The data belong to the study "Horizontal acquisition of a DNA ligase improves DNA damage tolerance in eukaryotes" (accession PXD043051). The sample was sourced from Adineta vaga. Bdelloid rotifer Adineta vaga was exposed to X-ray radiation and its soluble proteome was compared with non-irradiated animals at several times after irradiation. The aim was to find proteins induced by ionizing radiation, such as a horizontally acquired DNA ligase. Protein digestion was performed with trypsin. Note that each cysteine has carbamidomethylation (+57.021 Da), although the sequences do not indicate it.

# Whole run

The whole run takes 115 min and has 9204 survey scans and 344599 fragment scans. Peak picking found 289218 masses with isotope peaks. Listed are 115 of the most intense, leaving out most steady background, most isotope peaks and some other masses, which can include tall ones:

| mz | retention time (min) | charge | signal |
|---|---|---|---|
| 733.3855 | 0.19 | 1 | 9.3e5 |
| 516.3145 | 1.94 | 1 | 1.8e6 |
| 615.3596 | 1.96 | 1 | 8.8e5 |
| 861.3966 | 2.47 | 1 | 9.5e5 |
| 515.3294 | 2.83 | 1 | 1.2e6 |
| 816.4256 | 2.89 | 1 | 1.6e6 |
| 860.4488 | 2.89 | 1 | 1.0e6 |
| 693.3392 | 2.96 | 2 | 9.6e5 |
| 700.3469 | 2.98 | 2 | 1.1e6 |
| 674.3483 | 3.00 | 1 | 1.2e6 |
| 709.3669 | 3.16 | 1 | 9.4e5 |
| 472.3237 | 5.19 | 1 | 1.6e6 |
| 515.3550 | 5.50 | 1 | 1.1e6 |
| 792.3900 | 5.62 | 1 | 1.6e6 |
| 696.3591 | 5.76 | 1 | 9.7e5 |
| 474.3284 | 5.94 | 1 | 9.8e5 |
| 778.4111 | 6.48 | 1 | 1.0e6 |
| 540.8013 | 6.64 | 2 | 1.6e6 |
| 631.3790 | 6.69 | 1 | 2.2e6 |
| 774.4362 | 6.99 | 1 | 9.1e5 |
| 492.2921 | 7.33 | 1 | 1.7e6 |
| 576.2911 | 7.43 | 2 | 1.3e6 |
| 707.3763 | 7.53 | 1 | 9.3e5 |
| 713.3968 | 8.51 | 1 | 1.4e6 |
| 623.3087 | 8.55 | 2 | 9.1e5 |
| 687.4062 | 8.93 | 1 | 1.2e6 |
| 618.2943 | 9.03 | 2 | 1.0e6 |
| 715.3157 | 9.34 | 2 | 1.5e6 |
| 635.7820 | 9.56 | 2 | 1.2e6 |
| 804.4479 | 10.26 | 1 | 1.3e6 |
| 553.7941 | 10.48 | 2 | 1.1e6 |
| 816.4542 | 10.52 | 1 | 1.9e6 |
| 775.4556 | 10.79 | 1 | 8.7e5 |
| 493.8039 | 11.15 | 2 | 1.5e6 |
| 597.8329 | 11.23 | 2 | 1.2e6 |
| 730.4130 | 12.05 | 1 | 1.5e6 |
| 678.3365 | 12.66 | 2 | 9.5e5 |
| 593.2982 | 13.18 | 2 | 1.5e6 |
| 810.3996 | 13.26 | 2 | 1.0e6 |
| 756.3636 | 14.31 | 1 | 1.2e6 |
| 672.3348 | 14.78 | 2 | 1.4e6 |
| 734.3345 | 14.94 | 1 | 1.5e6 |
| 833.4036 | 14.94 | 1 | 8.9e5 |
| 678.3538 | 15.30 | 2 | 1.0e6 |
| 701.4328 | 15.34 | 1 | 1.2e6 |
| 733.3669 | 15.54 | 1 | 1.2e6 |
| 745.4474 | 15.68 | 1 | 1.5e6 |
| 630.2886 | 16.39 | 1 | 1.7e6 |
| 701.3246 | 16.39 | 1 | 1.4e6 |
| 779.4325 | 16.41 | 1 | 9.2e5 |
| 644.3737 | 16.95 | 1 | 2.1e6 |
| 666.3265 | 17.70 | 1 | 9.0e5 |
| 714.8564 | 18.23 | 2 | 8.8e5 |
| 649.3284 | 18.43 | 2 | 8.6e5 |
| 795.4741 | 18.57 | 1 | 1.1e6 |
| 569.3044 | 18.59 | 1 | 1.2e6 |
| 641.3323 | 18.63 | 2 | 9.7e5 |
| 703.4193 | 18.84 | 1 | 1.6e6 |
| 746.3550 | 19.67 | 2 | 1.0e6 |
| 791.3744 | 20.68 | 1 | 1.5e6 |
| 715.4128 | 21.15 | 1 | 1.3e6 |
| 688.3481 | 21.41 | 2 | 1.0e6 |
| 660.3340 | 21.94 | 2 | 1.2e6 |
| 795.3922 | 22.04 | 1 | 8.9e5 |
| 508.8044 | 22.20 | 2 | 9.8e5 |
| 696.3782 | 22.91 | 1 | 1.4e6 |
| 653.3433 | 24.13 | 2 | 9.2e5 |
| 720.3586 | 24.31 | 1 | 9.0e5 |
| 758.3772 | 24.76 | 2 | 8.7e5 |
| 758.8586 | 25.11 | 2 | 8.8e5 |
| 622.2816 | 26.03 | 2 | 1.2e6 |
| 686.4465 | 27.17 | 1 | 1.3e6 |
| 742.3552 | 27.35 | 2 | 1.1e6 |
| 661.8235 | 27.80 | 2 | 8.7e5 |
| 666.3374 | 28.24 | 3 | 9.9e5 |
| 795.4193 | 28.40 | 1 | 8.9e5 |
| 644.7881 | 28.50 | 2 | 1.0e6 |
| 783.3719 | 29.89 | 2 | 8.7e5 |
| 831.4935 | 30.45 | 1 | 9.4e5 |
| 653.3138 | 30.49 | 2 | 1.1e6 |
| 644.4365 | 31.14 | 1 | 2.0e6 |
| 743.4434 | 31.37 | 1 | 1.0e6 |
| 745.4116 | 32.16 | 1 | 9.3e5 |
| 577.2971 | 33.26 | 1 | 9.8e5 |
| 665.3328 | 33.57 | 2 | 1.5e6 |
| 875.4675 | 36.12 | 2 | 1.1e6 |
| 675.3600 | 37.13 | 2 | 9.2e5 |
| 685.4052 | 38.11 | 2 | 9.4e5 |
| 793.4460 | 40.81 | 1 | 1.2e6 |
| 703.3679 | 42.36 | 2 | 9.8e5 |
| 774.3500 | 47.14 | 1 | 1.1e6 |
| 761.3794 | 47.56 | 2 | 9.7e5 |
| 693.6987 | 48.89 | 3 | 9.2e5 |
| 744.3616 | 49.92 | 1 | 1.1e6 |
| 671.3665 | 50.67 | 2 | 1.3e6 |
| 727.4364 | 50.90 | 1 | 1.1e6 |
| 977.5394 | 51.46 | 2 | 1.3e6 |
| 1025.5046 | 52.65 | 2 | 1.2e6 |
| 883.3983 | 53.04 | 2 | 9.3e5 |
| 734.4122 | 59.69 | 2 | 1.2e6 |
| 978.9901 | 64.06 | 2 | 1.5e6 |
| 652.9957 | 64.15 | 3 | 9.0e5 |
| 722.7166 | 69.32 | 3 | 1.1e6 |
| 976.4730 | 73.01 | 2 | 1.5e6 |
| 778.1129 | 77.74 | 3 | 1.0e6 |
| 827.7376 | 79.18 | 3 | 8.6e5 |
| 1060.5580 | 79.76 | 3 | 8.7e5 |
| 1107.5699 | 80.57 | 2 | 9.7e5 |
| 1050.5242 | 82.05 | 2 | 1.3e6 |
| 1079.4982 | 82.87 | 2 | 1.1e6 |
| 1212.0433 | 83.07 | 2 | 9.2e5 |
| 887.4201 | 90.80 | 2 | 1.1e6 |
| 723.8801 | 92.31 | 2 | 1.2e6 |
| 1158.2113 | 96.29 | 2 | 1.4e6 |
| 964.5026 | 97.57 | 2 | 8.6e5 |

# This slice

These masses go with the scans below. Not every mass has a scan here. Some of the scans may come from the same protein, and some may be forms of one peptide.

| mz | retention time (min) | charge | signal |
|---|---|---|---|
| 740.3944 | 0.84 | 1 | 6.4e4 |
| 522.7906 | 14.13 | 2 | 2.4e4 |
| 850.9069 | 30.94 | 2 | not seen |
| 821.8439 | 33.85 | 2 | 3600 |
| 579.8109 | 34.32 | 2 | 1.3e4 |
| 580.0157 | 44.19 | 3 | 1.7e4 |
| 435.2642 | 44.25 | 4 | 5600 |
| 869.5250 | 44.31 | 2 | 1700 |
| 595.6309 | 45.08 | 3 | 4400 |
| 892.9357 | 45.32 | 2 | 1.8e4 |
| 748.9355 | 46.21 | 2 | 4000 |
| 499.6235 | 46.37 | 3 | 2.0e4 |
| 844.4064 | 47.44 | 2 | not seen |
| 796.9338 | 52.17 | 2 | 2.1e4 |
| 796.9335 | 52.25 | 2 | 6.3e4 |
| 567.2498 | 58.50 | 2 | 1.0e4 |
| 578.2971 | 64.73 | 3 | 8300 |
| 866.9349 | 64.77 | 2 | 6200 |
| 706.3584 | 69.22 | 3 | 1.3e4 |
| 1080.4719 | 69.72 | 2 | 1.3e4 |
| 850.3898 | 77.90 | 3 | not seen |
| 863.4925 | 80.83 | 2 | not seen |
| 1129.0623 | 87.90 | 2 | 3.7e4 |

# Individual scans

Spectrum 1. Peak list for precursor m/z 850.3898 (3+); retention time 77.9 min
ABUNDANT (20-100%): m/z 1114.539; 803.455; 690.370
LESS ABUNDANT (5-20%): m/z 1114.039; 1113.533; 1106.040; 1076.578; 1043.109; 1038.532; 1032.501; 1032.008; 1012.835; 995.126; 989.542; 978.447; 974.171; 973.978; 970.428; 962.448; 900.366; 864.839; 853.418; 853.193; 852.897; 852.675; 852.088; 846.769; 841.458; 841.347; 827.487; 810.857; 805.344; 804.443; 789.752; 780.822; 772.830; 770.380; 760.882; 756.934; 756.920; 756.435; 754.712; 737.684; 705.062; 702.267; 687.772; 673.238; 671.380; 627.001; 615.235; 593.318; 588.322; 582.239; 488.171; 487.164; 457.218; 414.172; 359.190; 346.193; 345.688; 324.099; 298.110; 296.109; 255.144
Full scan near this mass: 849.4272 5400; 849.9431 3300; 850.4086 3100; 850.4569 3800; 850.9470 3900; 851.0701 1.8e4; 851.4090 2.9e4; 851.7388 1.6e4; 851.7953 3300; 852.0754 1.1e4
Top hit: CYYWNLETDEVSWLPPSHPR 0.99
Protein: Polyglutamine-binding protein 1 (EDS130_LOCUS27629, A0A814U603, Adineta ricciae)
Labelled peaks: 255.144 [y2-NH3]; 296.109 [a2]; 324.099 [b2]; 345.688 [y6 2+]; 487.164 [b3]; 588.322 [y10 2+]; 593.318 [y5]; 673.238 [b4]; 690.370 [y6]; 760.882 [y13 2+]; 803.455 [y7]; 900.366 [b6]; 989.542 [y8]; 1032.008 [y17 2+]; 1032.501 [y17 2+ M+1]; 1076.578 [y9]; 1113.533 [y18 2+]; 1114.039 [y18 2+ M+1]; 1114.539 [y18 2+ M+2]

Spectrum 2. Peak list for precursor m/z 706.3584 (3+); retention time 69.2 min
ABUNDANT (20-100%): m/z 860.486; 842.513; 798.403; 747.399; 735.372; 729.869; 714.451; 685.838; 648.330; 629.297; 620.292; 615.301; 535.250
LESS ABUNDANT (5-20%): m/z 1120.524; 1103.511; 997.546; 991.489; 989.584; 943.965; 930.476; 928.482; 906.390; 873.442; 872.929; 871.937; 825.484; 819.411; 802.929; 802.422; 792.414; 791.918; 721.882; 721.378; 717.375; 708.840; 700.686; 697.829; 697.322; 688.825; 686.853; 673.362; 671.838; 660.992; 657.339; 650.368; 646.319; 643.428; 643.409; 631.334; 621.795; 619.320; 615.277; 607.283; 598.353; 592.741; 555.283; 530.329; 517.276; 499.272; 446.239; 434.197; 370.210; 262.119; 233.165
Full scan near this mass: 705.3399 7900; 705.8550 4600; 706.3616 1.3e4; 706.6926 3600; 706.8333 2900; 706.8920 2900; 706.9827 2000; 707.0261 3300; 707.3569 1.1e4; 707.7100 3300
Top hit: FNLFHCSITHLVLTSDGR 0.99
Protein: Serine/threonine-protein phosphatase PGAM5, mitochondrial (EDS130_LOCUS21734, A0A814RI37, Adineta ricciae)
Labelled peaks: 262.119 [b2]; 434.197 [y4]; 499.272 [y9 2+]; 535.250 [y5]; 619.320 [y16 3+]; 620.292 [b10-H2O 2+]; 629.297 [b10 2+]; 648.330 [y6]; 657.339 [y17 3+]; 685.838 [b11 2+]; 700.686 [precursor-NH3 3+]; 729.869 [y13 2+]; 735.372 [b12 2+]; 747.399 [y7]; 791.918 [b13 2+]; 792.414 [b13 2+ M+1]; 798.403 [y14 2+]; 860.486 [y8]; 871.937 [y15 2+]; 906.390 [b7]; 928.482 [y16 2+]; 997.546 [y9]; 1103.511 [b9-NH3]; 1120.524 [b9]

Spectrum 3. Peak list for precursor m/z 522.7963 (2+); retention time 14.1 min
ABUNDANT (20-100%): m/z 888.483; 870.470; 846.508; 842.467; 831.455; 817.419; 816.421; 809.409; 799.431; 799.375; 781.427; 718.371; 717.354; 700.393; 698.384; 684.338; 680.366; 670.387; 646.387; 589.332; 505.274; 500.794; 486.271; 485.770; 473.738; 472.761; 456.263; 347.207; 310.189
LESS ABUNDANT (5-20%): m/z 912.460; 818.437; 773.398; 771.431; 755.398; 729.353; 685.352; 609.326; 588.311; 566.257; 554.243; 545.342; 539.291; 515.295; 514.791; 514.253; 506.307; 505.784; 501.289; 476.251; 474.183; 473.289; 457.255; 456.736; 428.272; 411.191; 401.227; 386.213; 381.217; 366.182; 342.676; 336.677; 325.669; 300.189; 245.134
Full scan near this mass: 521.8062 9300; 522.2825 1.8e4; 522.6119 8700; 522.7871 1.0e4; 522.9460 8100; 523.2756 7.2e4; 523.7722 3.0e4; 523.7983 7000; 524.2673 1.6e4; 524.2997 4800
Top hit: GRLELETAR 0.98
Protein: Serine/threonine-protein phosphatase PGAM5, mitochondrial (EDS130_LOCUS21734, A0A814RI37, Adineta ricciae)
Labelled peaks: 310.189 [b3-NH3]; 347.207 [y3]; 456.263 [b4]; 476.251 [y4]; 485.770 [y8-NH3 2+]; 486.271 [y8-NH3 2+ M+1]; 589.332 [y5]; 670.387 [a6]; 680.366 [b6-H2O]; 698.384 [b6]; 718.371 [y6]; 781.427 [b7-H2O]; 799.431 [b7]; 831.455 [y7]; 870.470 [b8]

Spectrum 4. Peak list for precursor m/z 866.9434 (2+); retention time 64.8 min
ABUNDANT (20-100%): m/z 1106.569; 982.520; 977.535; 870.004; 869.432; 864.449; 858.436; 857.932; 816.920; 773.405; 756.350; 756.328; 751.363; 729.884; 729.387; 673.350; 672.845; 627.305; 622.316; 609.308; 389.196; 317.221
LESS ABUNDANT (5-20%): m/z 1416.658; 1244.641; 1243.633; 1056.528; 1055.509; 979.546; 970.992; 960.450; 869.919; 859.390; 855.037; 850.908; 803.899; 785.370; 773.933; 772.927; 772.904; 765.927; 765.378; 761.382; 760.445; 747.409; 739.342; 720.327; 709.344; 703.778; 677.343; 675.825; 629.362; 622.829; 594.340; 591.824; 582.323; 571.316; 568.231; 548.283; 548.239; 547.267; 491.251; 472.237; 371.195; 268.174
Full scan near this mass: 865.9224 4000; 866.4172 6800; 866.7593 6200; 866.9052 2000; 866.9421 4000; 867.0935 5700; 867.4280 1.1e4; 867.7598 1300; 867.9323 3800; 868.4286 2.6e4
Top hit: TSSITHEILGFDDLGK 0.99
Protein: Tr-type G domain-containing protein (BJG266_LOCUS40294, A0A815PGM4, Adineta steineri)
Labelled peaks: 317.221 [y3]; 371.195 [b4-H2O]; 389.196 [b4]; 472.237 [b5-H2O]; 547.267 [y5]; 609.308 [b6-H2O]; 622.316 [y11 2+]; 627.305 [b6]; 672.845 [y12 2+]; 673.350 [y12 2+ M+1]; 729.387 [y13 2+]; 729.884 [y13 2+ M+1]; 751.363 [y7]; 756.350 [b7]; 765.378 [b14 2+]; 772.904 [y14 2+]; 857.932 [precursor-H2O 2+]; 858.436 [precursor-NH3 2+]; 864.449 [y8]; 869.432 [b8]; 977.535 [y9]; 982.520 [b9]; 1106.569 [y10]; 1243.633 [y11]; 1244.641 [y11 M+1]; 1416.658 [b13]

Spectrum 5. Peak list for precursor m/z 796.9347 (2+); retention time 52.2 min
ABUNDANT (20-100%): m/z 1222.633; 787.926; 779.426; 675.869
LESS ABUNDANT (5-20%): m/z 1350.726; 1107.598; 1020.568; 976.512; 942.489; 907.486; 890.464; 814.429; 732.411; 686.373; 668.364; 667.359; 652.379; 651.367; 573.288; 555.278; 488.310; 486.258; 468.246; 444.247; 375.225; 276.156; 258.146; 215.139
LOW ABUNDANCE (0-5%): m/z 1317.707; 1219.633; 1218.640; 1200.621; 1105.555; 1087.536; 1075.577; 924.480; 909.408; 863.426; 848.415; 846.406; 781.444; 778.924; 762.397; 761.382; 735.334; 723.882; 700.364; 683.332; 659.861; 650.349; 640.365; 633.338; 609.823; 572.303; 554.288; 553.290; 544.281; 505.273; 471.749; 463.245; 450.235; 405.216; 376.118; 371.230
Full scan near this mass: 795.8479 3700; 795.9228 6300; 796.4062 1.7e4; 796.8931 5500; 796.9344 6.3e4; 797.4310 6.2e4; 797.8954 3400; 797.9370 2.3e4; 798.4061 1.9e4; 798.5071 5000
Top hit: EIKDSLQQYLVEK 0.75
Labelled peaks: 215.139 [a2]; 258.146 [y2-H2O]; 276.156 [y2]; 371.230 [b3]; 375.225 [y3]; 405.216 [internal QYL]; 444.247 [internal IKDS]; 468.246 [b4-H2O]; 471.749 [b8 2+]; 486.258 [b4]; 488.310 [y4]; 544.281 [b9-H2O 2+]; 555.278 [b5-H2O]; 573.288 [b5]; 609.823 [b10 2+]; 650.349 [b11-H2O 2+]; 651.367 [y5]; 667.359 [y11-NH3 2+]; 668.364 [b6-H2O]; 675.869 [y11 2+]; 686.373 [b6]; 723.882 [b12 2+]; 732.411 [y12 2+]; 762.397 [y6-NH3]; 779.426 [y6]; 787.926 [precursor-H2O 2+]; 814.429 [b7]; 890.464 [y7-NH3]; 907.486 [y7]; 924.480 [b8-H2O]; 942.489 [b8]; 1020.568 [y8]; 1087.536 [b9-H2O]; 1105.555 [b9]; 1107.598 [y9]; 1200.621 [b10-H2O]; 1218.640 [b10]; 1222.633 [y10]; 1317.707 [b11]; 1350.726 [y11]

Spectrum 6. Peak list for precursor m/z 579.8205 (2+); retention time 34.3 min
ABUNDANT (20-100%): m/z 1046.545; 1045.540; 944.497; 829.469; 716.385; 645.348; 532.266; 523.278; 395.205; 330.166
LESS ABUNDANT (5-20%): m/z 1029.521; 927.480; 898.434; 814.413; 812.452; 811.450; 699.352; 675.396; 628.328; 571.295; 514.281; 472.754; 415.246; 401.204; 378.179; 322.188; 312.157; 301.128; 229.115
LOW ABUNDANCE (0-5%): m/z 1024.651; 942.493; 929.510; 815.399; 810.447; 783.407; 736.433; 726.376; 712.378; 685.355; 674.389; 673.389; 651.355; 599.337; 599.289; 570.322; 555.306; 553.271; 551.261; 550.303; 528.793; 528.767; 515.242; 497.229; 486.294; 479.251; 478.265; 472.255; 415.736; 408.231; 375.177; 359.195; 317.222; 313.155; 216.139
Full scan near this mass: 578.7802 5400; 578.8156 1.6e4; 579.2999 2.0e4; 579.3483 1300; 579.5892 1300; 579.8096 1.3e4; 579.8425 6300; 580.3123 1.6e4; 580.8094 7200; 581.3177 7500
Top hit: ITDLALHYGR 0.99
Protein: ATPase AAA-type core domain-containing protein (EDS130_LOCUS594, A0A814QYB9, Adineta ricciae)
Labelled peaks: 301.128 [internal HY]; 312.157 [b3-H2O]; 322.188 [internal ALH]; 330.166 [b3]; 378.179 [y3-NH3]; 395.205 [y3]; 401.204 [internal TDLA]; 415.246 [y7 2+]; 472.754 [y8 2+]; 486.294 [a5]; 514.281 [b5]; 515.242 [y4-NH3]; 523.278 [y9 2+]; 532.266 [y4]; 571.295 [precursor-NH3 2+]; 628.328 [y5-NH3]; 645.348 [y5]; 699.352 [y6-NH3]; 716.385 [y6]; 812.452 [y7-NH3]; 829.469 [y7]; 927.480 [b8]; 944.497 [y8]; 1045.540 [y9]; 1046.545 [y9 M+1]

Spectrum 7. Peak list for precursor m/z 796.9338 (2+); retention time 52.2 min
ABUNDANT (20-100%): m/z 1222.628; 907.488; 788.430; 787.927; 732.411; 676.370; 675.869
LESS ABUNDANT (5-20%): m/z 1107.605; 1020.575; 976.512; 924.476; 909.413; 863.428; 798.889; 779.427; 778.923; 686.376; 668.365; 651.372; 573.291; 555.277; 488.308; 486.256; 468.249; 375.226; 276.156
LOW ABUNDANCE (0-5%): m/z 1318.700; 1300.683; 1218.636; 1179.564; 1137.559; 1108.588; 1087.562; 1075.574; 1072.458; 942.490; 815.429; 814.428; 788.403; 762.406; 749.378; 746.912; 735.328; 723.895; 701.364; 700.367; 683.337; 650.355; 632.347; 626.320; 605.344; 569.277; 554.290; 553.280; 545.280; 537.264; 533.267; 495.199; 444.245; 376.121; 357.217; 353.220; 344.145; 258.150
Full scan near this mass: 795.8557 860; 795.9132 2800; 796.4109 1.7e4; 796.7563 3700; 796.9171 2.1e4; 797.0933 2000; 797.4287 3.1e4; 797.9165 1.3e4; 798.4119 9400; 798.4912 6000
Top hit: EIKDSLQQYLVEK 0.75
Labelled peaks: 276.156 [y2]; 353.220 [b3-H2O]; 357.217 [y3-H2O]; 375.226 [y3]; 444.245 [internal IKDS]; 468.249 [b4-H2O]; 486.256 [b4]; 488.308 [y4]; 553.280 [b9 2+]; 555.277 [b5-H2O]; 573.291 [b5]; 650.355 [b11-H2O 2+]; 651.372 [y5]; 668.365 [b6-H2O]; 675.869 [y11 2+]; 676.370 [y11 2+ M+1]; 686.376 [b6]; 723.895 [y12-NH3 2+]; 732.411 [y12 2+]; 762.406 [y6-NH3]; 779.427 [y6]; 787.927 [precursor-H2O 2+]; 788.430 [precursor-H2O 2+ M+1]; 814.428 [b7]; 907.488 [y7]; 924.476 [b8-H2O]; 942.490 [b8]; 1020.575 [y8]; 1107.605 [y9]; 1218.636 [b10]; 1222.628 [y10]; 1300.683 [b11-NH3]

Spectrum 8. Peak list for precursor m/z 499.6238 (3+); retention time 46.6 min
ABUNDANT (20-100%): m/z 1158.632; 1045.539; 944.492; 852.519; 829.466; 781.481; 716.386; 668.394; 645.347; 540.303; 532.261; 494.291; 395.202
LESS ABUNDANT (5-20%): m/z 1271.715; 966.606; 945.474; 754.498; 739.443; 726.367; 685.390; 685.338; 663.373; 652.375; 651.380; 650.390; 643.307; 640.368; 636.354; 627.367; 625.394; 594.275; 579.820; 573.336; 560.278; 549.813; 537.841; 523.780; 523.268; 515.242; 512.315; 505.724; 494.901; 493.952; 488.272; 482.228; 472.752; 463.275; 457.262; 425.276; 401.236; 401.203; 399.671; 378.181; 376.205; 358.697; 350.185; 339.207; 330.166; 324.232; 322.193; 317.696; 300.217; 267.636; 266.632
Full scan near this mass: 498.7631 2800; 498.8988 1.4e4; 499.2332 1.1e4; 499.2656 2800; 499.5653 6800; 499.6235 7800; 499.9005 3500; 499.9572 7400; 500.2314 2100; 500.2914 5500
Relative to scan 6, the neutral mass is about 338.22 Da heavier. The peaks in common include that scan's y4, y5, y6, y7, y8, y8 2+, y9 and y9 2+. Shifted by that mass: scan 6's b3 to 668.394 (b6 here), b5 to 852.519 (b8 here).
Top hit: KPLITDLALHYGR 0.99
Protein: ATPase AAA-type core domain-containing protein (EDS130_LOCUS594, A0A814QYB9, Adineta ricciae)
Labelled peaks: 266.632 [y4 2+]; 330.166 [internal ITD]; 350.185 [y6-NH3 2+]; 358.697 [y6 2+]; 378.181 [y3-NH3]; 395.202 [y3]; 401.203 [internal TDLA]; 425.276 [internal PLIT]; 472.752 [y8 2+]; 493.952 [precursor-NH3 3+]; 494.291 [precursor-NH3 3+ M+1]; 515.242 [y4-NH3]; 523.268 [y9 2+]; 532.261 [y4]; 540.303 [internal PLITD]; 579.820 [y10 2+]; 636.354 [y11 2+]; 645.347 [y5]; 650.390 [b6-H2O]; 651.380 [b6-NH3]; 668.394 [b6]; 716.386 [y6]; 781.481 [b7]; 829.466 [y7]; 852.519 [b8]; 944.492 [y8]; 1045.539 [y9]; 1158.632 [y10]; 1271.715 [y11]

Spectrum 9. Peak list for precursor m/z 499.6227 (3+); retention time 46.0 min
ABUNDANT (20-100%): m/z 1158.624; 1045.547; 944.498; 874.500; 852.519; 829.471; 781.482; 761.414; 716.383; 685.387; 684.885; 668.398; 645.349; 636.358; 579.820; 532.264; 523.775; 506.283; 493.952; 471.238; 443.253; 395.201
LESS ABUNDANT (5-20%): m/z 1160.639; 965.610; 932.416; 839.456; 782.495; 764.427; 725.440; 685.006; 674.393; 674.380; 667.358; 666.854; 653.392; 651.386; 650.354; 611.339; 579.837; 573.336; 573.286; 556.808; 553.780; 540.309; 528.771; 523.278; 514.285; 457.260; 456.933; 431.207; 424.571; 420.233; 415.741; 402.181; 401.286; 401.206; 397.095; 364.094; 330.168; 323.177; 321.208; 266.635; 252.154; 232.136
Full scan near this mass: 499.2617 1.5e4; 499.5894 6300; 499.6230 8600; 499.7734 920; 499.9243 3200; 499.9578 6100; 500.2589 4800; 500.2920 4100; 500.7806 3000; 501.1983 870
The same precursor as scan 8. The peaks in common include that scan's y6, y7, y8, y9, y9 2+, y10, y10 2+ and y11 2+.
Top hit: KPLITDLALHYGR 0.99
Protein: ATPase AAA-type core domain-containing protein (EDS130_LOCUS594, A0A814QYB9, Adineta ricciae)
Labelled peaks: 232.136 [y2]; 266.635 [y4 2+]; 323.177 [y5 2+]; 330.168 [internal ITD]; 395.201 [y3]; 401.206 [internal TDLA]; 443.253 [internal LITD]; 471.238 [internal LHYG]; 493.952 [precursor-NH3 3+]; 523.278 [y9 2+]; 532.264 [y4]; 579.820 [y10 2+]; 636.358 [y11 2+]; 645.349 [y5]; 653.392 [internal PLITDL]; 668.398 [b6]; 684.885 [y12 2+]; 685.387 [y12 2+ M+1]; 716.383 [y6]; 781.482 [b7]; 829.471 [y7]; 852.519 [b8]; 944.498 [y8]; 965.610 [b9]; 1045.547 [y9]; 1158.624 [y10]

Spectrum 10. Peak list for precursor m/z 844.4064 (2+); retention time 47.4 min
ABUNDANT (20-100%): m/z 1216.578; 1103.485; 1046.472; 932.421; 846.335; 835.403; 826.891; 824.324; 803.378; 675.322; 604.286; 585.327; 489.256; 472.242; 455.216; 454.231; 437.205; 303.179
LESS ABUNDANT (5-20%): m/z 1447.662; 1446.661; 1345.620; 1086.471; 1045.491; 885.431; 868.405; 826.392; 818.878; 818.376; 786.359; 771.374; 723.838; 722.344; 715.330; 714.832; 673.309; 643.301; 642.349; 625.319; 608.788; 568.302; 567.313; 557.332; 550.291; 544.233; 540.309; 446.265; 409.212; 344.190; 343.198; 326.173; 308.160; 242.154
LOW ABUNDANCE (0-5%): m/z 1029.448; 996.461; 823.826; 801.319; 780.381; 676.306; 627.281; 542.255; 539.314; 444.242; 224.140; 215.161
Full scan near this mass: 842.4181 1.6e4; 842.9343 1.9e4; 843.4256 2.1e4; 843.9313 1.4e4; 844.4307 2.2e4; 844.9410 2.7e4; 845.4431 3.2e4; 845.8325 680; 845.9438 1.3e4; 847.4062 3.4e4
Top hit: QLTELGNEQADWAGR 0.99
Protein: Serine/threonine-protein phosphatase PGAM5, mitochondrial (EDS130_LOCUS21734, A0A814RI37, Adineta ricciae)
Labelled peaks: 224.140 [b2-H2O]; 242.154 [b2]; 303.179 [y3]; 326.173 [b3-NH3]; 343.198 [b3]; 454.231 [b4-H2O]; 455.216 [b4-NH3]; 472.242 [b4]; 489.256 [y4]; 557.332 [a5]; 567.313 [b5-H2O]; 568.302 [b5-NH3]; 585.327 [b5]; 604.286 [y5]; 608.788 [y11 2+]; 625.319 [b6-NH3]; 642.349 [b6]; 673.309 [y12 2+]; 675.322 [y6]; 714.832 [y13-H2O 2+]; 715.330 [y13-NH3 2+]; 723.838 [y13 2+]; 771.374 [y14-H2O 2+]; 780.381 [y14 2+]; 786.359 [y7-NH3]; 803.378 [y7]; 835.403 [precursor-H2O 2+]; 868.405 [b8-NH3]; 885.431 [b8]; 932.421 [y8]; 996.461 [b9-NH3]; 1029.448 [y9-NH3]; 1046.472 [y9]; 1086.471 [y10-NH3]; 1103.485 [y10]; 1216.578 [y11]; 1345.620 [y12]; 1446.661 [y13]; 1447.662 [y13 M+1]

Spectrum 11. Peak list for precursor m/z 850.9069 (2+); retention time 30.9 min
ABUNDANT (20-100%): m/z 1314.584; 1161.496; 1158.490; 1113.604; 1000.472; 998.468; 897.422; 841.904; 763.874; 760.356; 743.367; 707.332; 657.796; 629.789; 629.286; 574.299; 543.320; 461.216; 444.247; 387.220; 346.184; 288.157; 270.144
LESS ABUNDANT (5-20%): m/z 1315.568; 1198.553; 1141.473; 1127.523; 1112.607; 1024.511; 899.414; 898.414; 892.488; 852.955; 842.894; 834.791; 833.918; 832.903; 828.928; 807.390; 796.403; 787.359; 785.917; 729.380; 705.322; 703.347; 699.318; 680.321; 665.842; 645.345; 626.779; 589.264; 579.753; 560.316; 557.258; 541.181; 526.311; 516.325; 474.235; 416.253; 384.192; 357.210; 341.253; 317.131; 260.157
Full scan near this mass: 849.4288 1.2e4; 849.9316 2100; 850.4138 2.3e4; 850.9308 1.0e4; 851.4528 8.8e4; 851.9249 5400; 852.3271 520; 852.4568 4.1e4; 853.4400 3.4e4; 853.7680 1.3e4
Top hit: SSLVGVCTHGELDNGR 0.99
Protein: Tr-type G domain-containing protein (BJG266_LOCUS40294, A0A815PGM4, Adineta steineri)
Labelled peaks: 260.157 [a3]; 270.144 [b3-H2O]; 288.157 [b3]; 317.131 [internal GVC]; 346.184 [y3]; 387.220 [b4]; 416.253 [a5]; 444.247 [b5]; 461.216 [y4]; 543.320 [b6]; 557.258 [y5-NH3]; 574.299 [y5]; 579.753 [y10 2+]; 629.286 [y11 2+]; 629.789 [y11 2+ M+1]; 657.796 [y12 2+]; 703.347 [b7]; 707.332 [y13 2+]; 760.356 [y7]; 763.874 [y14 2+]; 807.390 [y15 2+]; 841.904 [precursor-H2O 2+]; 897.422 [y8]; 998.468 [b10]; 1127.523 [b11]; 1141.473 [y10-NH3]; 1158.490 [y10]; 1314.584 [y12]

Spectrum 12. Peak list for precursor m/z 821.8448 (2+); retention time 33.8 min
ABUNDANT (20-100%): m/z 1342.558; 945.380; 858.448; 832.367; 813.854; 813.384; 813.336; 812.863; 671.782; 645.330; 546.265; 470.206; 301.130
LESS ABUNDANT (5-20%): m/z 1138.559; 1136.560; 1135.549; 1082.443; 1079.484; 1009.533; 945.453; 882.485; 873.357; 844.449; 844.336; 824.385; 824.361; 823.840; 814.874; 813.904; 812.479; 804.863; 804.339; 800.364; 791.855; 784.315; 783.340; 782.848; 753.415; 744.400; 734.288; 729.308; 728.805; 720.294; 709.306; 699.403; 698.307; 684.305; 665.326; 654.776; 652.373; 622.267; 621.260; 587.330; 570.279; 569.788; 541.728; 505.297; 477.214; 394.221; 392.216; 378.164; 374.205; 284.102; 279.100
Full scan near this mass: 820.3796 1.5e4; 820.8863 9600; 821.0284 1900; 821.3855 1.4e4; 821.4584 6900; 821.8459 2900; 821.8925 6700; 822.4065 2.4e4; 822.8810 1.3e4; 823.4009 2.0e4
Top hit: WNPYHTCVDYCK 0.99
Protein: Polyglutamine-binding protein 1 (EDS130_LOCUS27629, A0A814U603, Adineta ricciae)
Labelled peaks: 284.102 [b2-NH3]; 301.130 [b2]; 470.206 [y3]; 541.728 [y8 2+]; 671.782 [y10 2+]; 684.305 [y5]; 698.307 [b5]; 720.294 [y11-NH3 2+]; 728.805 [y11 2+]; 729.308 [y11 2+ M+1]; 813.336 [precursor-NH3 2+]; 844.336 [y6]; 945.380 [y7]; 1082.443 [y8]; 1342.558 [y10]

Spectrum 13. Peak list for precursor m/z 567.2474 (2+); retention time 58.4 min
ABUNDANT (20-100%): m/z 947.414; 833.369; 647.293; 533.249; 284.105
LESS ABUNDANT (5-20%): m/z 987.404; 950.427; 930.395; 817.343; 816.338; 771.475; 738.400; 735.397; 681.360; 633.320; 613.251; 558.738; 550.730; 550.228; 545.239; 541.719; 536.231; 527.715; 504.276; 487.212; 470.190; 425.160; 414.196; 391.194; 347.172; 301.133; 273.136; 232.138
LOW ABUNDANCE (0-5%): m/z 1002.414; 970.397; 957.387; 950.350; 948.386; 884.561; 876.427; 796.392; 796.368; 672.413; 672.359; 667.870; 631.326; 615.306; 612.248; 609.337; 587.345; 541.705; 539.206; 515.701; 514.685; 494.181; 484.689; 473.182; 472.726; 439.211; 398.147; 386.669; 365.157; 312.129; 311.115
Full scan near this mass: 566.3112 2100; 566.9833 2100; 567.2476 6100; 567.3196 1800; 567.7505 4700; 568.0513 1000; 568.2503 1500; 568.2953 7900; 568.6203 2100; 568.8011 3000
Top hit: WNWNWDGR 0.99
Protein: Serine/threonine-protein phosphatase PGAM5, mitochondrial (EDS130_LOCUS21734, A0A814RI37, Adineta ricciae)
Labelled peaks: 232.138 [y2]; 273.136 [a2]; 284.105 [b2-NH3]; 301.133 [b2]; 347.172 [y3]; 470.190 [b3-NH3]; 473.182 [internal NWDG]; 487.212 [b3]; 533.249 [y4]; 558.738 [precursor-NH3 2+]; 647.293 [y5]; 816.338 [y6-NH3]; 833.369 [y6]; 930.395 [y7-NH3]; 947.414 [y7]

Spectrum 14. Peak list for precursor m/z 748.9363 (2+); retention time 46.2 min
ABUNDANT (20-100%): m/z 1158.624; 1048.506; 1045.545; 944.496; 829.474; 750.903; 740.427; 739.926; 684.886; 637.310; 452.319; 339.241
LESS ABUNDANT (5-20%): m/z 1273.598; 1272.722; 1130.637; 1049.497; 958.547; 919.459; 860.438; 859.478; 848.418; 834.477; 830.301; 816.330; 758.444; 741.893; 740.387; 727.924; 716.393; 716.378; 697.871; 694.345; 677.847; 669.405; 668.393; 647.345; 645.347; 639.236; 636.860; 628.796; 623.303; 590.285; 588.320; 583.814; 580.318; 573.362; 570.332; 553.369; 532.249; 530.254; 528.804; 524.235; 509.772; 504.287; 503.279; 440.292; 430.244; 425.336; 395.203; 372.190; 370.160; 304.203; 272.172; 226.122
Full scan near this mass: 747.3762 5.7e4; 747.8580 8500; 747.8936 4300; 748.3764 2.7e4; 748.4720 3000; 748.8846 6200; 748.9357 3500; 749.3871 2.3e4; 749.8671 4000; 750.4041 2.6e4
Same neutral mass as scan 8, in a different charge state and at about the same time. Recurring here: scan 8's b6, y3, y5, y6, y7, y8, y9 and y10.
Top hit: KPLITDLALHYGR 0.99
Protein: ATPase AAA-type core domain-containing protein (EDS130_LOCUS594, A0A814QYB9, Adineta ricciae)
Labelled peaks: 339.241 [b3]; 395.203 [y3]; 452.319 [b4]; 553.369 [b5]; 645.347 [y5]; 668.393 [b6]; 684.886 [y12 2+]; 716.378 [y6]; 739.926 [precursor-H2O 2+]; 740.427 [precursor-NH3 2+]; 829.474 [y7]; 944.496 [y8]; 1045.545 [y9]; 1158.624 [y10]

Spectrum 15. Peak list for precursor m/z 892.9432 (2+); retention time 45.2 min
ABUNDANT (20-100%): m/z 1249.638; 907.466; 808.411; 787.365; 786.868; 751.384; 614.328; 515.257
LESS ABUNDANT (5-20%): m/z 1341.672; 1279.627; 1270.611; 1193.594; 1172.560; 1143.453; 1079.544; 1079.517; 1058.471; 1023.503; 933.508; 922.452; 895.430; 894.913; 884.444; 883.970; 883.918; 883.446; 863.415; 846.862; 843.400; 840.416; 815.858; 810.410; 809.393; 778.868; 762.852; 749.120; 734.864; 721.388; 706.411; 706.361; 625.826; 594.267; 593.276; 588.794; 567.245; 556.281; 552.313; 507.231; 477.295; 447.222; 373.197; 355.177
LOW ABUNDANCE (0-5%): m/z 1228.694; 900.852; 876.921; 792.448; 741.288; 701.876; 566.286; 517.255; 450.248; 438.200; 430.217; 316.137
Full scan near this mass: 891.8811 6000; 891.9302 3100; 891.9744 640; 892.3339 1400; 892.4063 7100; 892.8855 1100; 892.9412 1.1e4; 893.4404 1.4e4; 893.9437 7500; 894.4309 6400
Top hit: VICYGIGDVGHVPQDR 0.99
Protein: Serine/threonine-protein phosphatase PGAM5, mitochondrial (EDS130_LOCUS21734, A0A814RI37, Adineta ricciae)
Labelled peaks: 355.177 [b3-H2O]; 373.197 [b3]; 515.257 [y4]; 593.276 [b5]; 614.328 [y5]; 706.361 [b6]; 751.384 [y6]; 786.868 [y14 2+]; 787.365 [y14 2+ M+1]; 808.411 [y7]; 843.400 [y15 2+]; 884.444 [precursor-NH3 2+]; 907.466 [y8]; 1079.517 [y10]; 1249.638 [y12]; 1270.611 [b12]

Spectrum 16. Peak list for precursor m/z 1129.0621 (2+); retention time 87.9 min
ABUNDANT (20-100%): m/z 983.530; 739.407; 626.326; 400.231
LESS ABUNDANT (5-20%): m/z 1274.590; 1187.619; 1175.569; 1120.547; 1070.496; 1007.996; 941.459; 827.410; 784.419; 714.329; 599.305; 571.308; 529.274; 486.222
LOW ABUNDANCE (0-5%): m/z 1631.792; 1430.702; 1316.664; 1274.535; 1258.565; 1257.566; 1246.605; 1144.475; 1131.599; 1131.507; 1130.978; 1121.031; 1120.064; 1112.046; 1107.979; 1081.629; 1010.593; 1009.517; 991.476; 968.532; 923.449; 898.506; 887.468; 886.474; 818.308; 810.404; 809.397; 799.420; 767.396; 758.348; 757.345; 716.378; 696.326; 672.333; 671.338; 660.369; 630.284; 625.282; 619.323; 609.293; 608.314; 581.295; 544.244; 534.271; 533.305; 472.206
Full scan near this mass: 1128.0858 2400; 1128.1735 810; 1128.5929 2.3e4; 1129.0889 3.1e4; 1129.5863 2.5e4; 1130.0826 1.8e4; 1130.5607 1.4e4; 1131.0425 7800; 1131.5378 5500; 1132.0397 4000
Top hit: IEQDIDLNEGFPFLPEPAGR 0.99
Protein: a variant or close relative of Serine/threonine-protein phosphatase PGAM5, mitochondrial (EDS130_LOCUS21734, A0A814RI37, Adineta ricciae)
Labelled peaks: 400.231 [y4]; 472.206 [internal QDID]; 486.222 [b4]; 529.274 [y5]; 571.308 [a5]; 581.295 [b5-H2O]; 599.305 [b5]; 608.314 [y6-H2O]; 609.293 [y6-NH3]; 626.326 [y6]; 696.326 [b6-H2O]; 714.329 [b6]; 739.407 [y7]; 799.420 [a7]; 809.397 [b7-H2O]; 827.410 [b7]; 886.474 [y8]; 923.449 [b8-H2O]; 941.459 [b8]; 983.530 [y9]; 1007.996 [y18 2+]; 1070.496 [b9]; 1120.064 [precursor-H2O 2+]; 1120.547 [precursor-NH3 2+]; 1187.619 [y11]; 1257.566 [b11-NH3]; 1258.565 [b11-NH3 M+1]; 1274.590 [b11]; 1316.664 [y12]; 1430.702 [y13]; 1631.792 [b14]

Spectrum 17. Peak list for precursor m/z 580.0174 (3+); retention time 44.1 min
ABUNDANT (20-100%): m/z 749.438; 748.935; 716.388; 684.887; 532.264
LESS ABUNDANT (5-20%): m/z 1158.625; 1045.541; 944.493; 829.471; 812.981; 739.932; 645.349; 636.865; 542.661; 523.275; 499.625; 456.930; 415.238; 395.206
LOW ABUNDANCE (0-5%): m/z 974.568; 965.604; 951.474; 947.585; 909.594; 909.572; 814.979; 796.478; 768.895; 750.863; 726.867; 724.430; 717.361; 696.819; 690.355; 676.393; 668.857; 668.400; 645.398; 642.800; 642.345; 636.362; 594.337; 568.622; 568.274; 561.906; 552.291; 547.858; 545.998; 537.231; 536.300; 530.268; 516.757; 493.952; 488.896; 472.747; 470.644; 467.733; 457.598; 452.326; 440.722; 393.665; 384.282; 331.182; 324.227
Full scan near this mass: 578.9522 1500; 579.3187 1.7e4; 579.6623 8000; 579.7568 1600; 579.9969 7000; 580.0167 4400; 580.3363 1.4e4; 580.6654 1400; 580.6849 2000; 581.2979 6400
Relative to scan 14, the neutral mass is about 241.17 Da heavier. The peaks in common include that scan's y3, y5, y6, y7, y8, y9, y10 and y12 2+. Moved by the same mass: that scan's b6 to 909.572 (b8 here).
Top hit: IKKPLITDLALHYGR 0.99
Protein: ATPase AAA-type core domain-containing protein (EDS130_LOCUS594, A0A814QYB9, Adineta ricciae)
Labelled peaks: 324.227 [internal PLI]; 395.206 [y3]; 415.238 [y7 2+]; 452.326 [internal KPLI]; 456.930 [y12 3+]; 472.747 [y8 2+]; 499.625 [y13 3+]; 523.275 [y9 2+]; 532.264 [y4]; 636.362 [y11 2+]; 645.349 [y5]; 684.887 [y12 2+]; 716.388 [y6]; 739.932 [y13-H2O 2+]; 748.935 [y13 2+]; 749.438 [y13 2+ M+1]; 812.981 [y14 2+]; 829.471 [y7]; 909.572 [b8]; 944.493 [y8]; 1045.541 [y9]; 1158.625 [y10]

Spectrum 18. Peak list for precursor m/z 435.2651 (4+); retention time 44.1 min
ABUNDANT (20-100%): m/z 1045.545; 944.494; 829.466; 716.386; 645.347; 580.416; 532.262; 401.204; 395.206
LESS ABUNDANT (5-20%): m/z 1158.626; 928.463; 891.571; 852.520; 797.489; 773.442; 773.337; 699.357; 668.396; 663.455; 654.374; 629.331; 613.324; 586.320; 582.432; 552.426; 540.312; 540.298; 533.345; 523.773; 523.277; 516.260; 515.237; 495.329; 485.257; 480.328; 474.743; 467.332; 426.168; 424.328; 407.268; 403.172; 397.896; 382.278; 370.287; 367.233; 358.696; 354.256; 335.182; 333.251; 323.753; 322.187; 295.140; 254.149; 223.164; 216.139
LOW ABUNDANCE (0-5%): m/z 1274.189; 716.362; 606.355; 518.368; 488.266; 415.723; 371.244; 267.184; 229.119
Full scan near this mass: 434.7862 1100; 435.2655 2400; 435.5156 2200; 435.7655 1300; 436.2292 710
Same neutral mass as scan 17, at another charge and at about the same time. Shared peaks include scan 17's y4, y5, y6, y7, y8, y9, y9 2+ and y10.
Top hit: IKKPLITDLALHYGR 0.99
Protein: ATPase AAA-type core domain-containing protein (EDS130_LOCUS594, A0A814QYB9, Adineta ricciae)
Labelled peaks: 229.119 [internal DL]; 322.187 [internal ALH]; 358.696 [y6 2+]; 370.287 [b3]; 395.206 [y3]; 401.204 [internal TDLA]; 467.332 [b4]; 515.237 [y4-NH3]; 523.277 [y9 2+]; 532.262 [y4]; 552.426 [a5]; 580.416 [b5]; 645.347 [y5]; 699.357 [y6-NH3]; 716.386 [y6]; 829.466 [y7]; 891.571 [b8-H2O]; 944.494 [y8]; 1045.545 [y9]; 1158.626 [y10]

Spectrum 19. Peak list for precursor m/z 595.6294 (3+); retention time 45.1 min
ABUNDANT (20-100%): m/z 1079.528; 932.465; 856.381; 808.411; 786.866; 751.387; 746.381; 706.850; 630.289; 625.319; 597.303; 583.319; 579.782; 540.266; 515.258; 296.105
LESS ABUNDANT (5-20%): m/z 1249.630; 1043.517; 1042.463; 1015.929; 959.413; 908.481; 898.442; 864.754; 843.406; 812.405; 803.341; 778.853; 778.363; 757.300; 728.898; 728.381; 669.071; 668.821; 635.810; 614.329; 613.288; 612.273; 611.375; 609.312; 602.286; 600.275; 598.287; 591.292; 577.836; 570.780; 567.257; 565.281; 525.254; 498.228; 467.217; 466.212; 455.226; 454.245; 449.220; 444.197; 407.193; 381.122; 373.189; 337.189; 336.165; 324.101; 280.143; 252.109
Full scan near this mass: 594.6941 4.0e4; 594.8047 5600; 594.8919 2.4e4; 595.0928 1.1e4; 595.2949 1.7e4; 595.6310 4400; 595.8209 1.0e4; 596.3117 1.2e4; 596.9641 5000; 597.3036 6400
The same neutral mass as scan 15, in a different charge state and at about the same time. Shared peaks include scan 15's y4, y5, y6, y7, y10, y12, y14 2+ and y15 2+.
Top hit: VICYGIGDVGHVPQDR 0.99
Protein: Serine/threonine-protein phosphatase PGAM5, mitochondrial (EDS130_LOCUS21734, A0A814RI37, Adineta ricciae)
Labelled peaks: 296.105 [internal CY-CO]; 324.101 [internal CY]; 373.189 [b3]; 381.122 [internal CYG]; 454.245 [y8 2+]; 498.228 [y4-NH3]; 515.258 [y4]; 540.266 [y10 2+]; 597.303 [y5-NH3]; 614.329 [y5]; 625.319 [y12 2+]; 635.810 [b12 2+]; 706.850 [y13 2+]; 751.387 [y6]; 778.363 [y14-NH3 2+]; 786.866 [y14 2+]; 808.411 [y7]; 843.406 [y15 2+]; 1079.528 [y10]; 1249.630 [y12]

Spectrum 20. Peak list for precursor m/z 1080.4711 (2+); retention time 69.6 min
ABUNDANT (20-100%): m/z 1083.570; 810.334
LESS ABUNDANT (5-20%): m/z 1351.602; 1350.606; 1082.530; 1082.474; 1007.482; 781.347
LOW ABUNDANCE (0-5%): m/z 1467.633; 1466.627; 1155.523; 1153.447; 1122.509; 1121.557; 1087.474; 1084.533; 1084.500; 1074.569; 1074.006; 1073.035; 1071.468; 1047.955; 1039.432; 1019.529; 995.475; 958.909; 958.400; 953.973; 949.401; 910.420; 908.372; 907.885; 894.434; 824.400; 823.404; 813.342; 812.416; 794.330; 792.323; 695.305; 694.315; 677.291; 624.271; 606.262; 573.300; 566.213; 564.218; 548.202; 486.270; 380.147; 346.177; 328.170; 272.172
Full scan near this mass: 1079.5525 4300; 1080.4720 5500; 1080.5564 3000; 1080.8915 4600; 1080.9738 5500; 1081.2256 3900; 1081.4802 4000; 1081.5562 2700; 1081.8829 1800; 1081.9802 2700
Top hit: no peptide assigned

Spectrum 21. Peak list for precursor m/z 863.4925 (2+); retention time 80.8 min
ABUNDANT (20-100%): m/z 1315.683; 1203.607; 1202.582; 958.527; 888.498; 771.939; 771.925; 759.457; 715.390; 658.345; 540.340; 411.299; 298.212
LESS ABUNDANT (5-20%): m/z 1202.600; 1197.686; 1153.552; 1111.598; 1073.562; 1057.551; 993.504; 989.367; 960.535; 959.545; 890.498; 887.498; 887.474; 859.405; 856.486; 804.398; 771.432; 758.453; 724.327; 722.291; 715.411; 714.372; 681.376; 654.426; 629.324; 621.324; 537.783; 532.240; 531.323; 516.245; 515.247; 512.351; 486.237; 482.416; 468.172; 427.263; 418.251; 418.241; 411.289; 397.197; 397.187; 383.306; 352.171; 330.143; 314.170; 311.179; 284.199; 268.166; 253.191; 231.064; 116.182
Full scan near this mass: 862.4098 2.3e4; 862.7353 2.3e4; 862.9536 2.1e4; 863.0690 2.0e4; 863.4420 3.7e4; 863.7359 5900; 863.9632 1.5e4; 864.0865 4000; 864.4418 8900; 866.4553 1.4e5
Top hit: AILIIEDAENIIKDR 0.99
Protein: ATPase AAA-type core domain-containing protein (EDS130_LOCUS594, A0A814QYB9, Adineta ricciae)
Labelled peaks: 298.212 [b3]; 411.299 [b4]; 418.241 [y3]; 531.323 [y4]; 658.345 [y11 2+]; 758.453 [y6]; 771.432 [y13 2+]; 887.498 [y7]; 958.527 [y8]; 1073.562 [y9]; 1202.600 [y10]; 1315.683 [y11]

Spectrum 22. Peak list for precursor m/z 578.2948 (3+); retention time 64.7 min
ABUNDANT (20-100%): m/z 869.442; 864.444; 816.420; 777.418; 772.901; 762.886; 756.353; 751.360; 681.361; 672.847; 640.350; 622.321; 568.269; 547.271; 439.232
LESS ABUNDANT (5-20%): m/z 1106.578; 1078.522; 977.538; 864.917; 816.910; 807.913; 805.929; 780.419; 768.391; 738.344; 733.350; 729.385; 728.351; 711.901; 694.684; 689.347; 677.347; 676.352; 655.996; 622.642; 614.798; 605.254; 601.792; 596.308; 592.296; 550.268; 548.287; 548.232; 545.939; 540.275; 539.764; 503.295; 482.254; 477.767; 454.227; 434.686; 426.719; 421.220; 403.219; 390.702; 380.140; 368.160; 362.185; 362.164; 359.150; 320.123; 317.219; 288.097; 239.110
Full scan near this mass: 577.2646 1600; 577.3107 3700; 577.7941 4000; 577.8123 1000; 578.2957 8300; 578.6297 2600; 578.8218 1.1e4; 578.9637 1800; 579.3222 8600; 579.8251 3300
Same neutral mass as scan 4, in a different charge state and at about the same time. Recurring here: scan 4's y7, y8, y9, y10, y11 2+, y12 2+, y13 2+ and y14 2+.
Top hit: TSSITHEILGFDDLGK 0.99
Protein: Tr-type G domain-containing protein (BJG266_LOCUS40294, A0A815PGM4, Adineta steineri)
Labelled peaks: 317.219 [y3]; 320.123 [internal GFD]; 368.160 [internal THE]; 439.232 [internal SITH]; 547.271 [y5]; 622.321 [y11 2+]; 672.847 [y12 2+]; 729.385 [y13 2+]; 733.350 [y7-H2O]; 738.344 [b7-H2O]; 751.360 [y7]; 756.353 [b7]; 772.901 [y14 2+]; 807.913 [y15-NH3 2+]; 816.420 [y15 2+]; 864.444 [y8]; 869.442 [b8]; 977.538 [y9]; 1106.578 [y10]

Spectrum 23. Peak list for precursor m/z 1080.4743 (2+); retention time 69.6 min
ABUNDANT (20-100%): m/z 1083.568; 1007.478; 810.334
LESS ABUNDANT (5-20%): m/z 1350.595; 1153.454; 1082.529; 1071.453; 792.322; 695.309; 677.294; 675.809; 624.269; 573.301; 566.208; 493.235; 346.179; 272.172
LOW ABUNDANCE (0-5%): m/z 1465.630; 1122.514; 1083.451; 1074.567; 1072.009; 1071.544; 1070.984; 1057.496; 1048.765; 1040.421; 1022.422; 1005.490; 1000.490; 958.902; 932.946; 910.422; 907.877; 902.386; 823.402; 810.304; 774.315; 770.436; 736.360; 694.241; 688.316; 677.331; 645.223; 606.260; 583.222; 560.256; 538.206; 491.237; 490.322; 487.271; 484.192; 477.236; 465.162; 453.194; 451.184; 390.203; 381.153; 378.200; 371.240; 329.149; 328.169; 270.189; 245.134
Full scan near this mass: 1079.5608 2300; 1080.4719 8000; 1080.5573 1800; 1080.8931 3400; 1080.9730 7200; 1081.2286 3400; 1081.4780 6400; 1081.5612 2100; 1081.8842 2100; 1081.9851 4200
Top hit: no reliable match

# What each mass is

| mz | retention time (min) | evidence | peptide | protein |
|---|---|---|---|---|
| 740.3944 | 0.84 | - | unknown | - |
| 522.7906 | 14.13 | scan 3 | GRLELETAR | Serine/threonine-protein phosphatase PGAM5, mitochondrial (A0A814RI37) |
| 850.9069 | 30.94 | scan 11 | SSLVGVCTHGELDNGR | Tr-type G domain-containing protein (A0A815PGM4) |
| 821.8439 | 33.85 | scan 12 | WNPYHTCVDYCK | Polyglutamine-binding protein 1 (A0A814U603) |
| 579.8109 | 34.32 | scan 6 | ITDLALHYGR | ATPase AAA-type core domain-containing protein (A0A814QYB9) |
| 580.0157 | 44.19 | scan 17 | IKKPLITDLALHYGR | ATPase AAA-type core domain-containing protein (A0A814QYB9) |
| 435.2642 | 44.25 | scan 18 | IKKPLITDLALHYGR | ATPase AAA-type core domain-containing protein (A0A814QYB9) |
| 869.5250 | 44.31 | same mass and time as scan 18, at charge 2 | IKKPLITDLALHYGR | ATPase AAA-type core domain-containing protein (A0A814QYB9) |
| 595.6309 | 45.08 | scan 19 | VICYGIGDVGHVPQDR | Serine/threonine-protein phosphatase PGAM5, mitochondrial (A0A814RI37) |
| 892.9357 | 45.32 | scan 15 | VICYGIGDVGHVPQDR | Serine/threonine-protein phosphatase PGAM5, mitochondrial (A0A814RI37) |
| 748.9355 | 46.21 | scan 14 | KPLITDLALHYGR | ATPase AAA-type core domain-containing protein (A0A814QYB9) |
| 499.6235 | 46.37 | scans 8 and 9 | KPLITDLALHYGR | ATPase AAA-type core domain-containing protein (A0A814QYB9) |
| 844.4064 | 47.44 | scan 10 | QLTELGNEQADWAGR | Serine/threonine-protein phosphatase PGAM5, mitochondrial (A0A814RI37) |
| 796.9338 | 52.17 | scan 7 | EIKDSLQQYLVEK (uncertain) | - |
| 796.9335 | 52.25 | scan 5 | EIKDSLQQYLVEK (uncertain) | - |
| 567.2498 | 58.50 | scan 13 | WNWNWDGR | Serine/threonine-protein phosphatase PGAM5, mitochondrial (A0A814RI37) |
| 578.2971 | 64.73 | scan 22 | TSSITHEILGFDDLGK | Tr-type G domain-containing protein (A0A815PGM4) |
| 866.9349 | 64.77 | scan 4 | TSSITHEILGFDDLGK | Tr-type G domain-containing protein (A0A815PGM4) |
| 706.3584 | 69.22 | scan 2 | FNLFHCSITHLVLTSDGR | Serine/threonine-protein phosphatase PGAM5, mitochondrial (A0A814RI37) |
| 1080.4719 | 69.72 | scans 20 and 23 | unknown | - |
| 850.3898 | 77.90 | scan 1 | CYYWNLETDEVSWLPPSHPR | Polyglutamine-binding protein 1 (A0A814U603) |
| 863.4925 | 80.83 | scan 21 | AILIIEDAENIIKDR | ATPase AAA-type core domain-containing protein (A0A814QYB9) |
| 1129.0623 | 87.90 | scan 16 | IEQDIDLNEGFPFLPEPAGR | a variant or close relative of Serine/threonine-protein phosphatase PGAM5, mitochondrial (A0A814RI37) |

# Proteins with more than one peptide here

- Scans 1 and 12: 2 peptides of Polyglutamine-binding protein 1 (EDS130_LOCUS27629, A0A814U603, Adineta ricciae). These scans cover residues 106-117 and 159-178 of its 314 residues.
- Scans 2, 3, 10, 13, 15, 16 and 19: 6 peptides of Serine/threonine-protein phosphatase PGAM5, mitochondrial (EDS130_LOCUS21734, A0A814RI37, Adineta ricciae) or of its close relatives.
- Scans 4, 11 and 22: 2 peptides of Tr-type G domain-containing protein (BJG266_LOCUS40294, A0A815PGM4, Adineta steineri). These scans cover residues 176-191 and 210-225 of its 594 residues.
- Scans 6, 8, 9, 14, 17, 18 and 21: 4 peptides of ATPase AAA-type core domain-containing protein (EDS130_LOCUS594, A0A814QYB9, Adineta ricciae). These scans cover residues 199-213 and 287-301 of its 401 residues.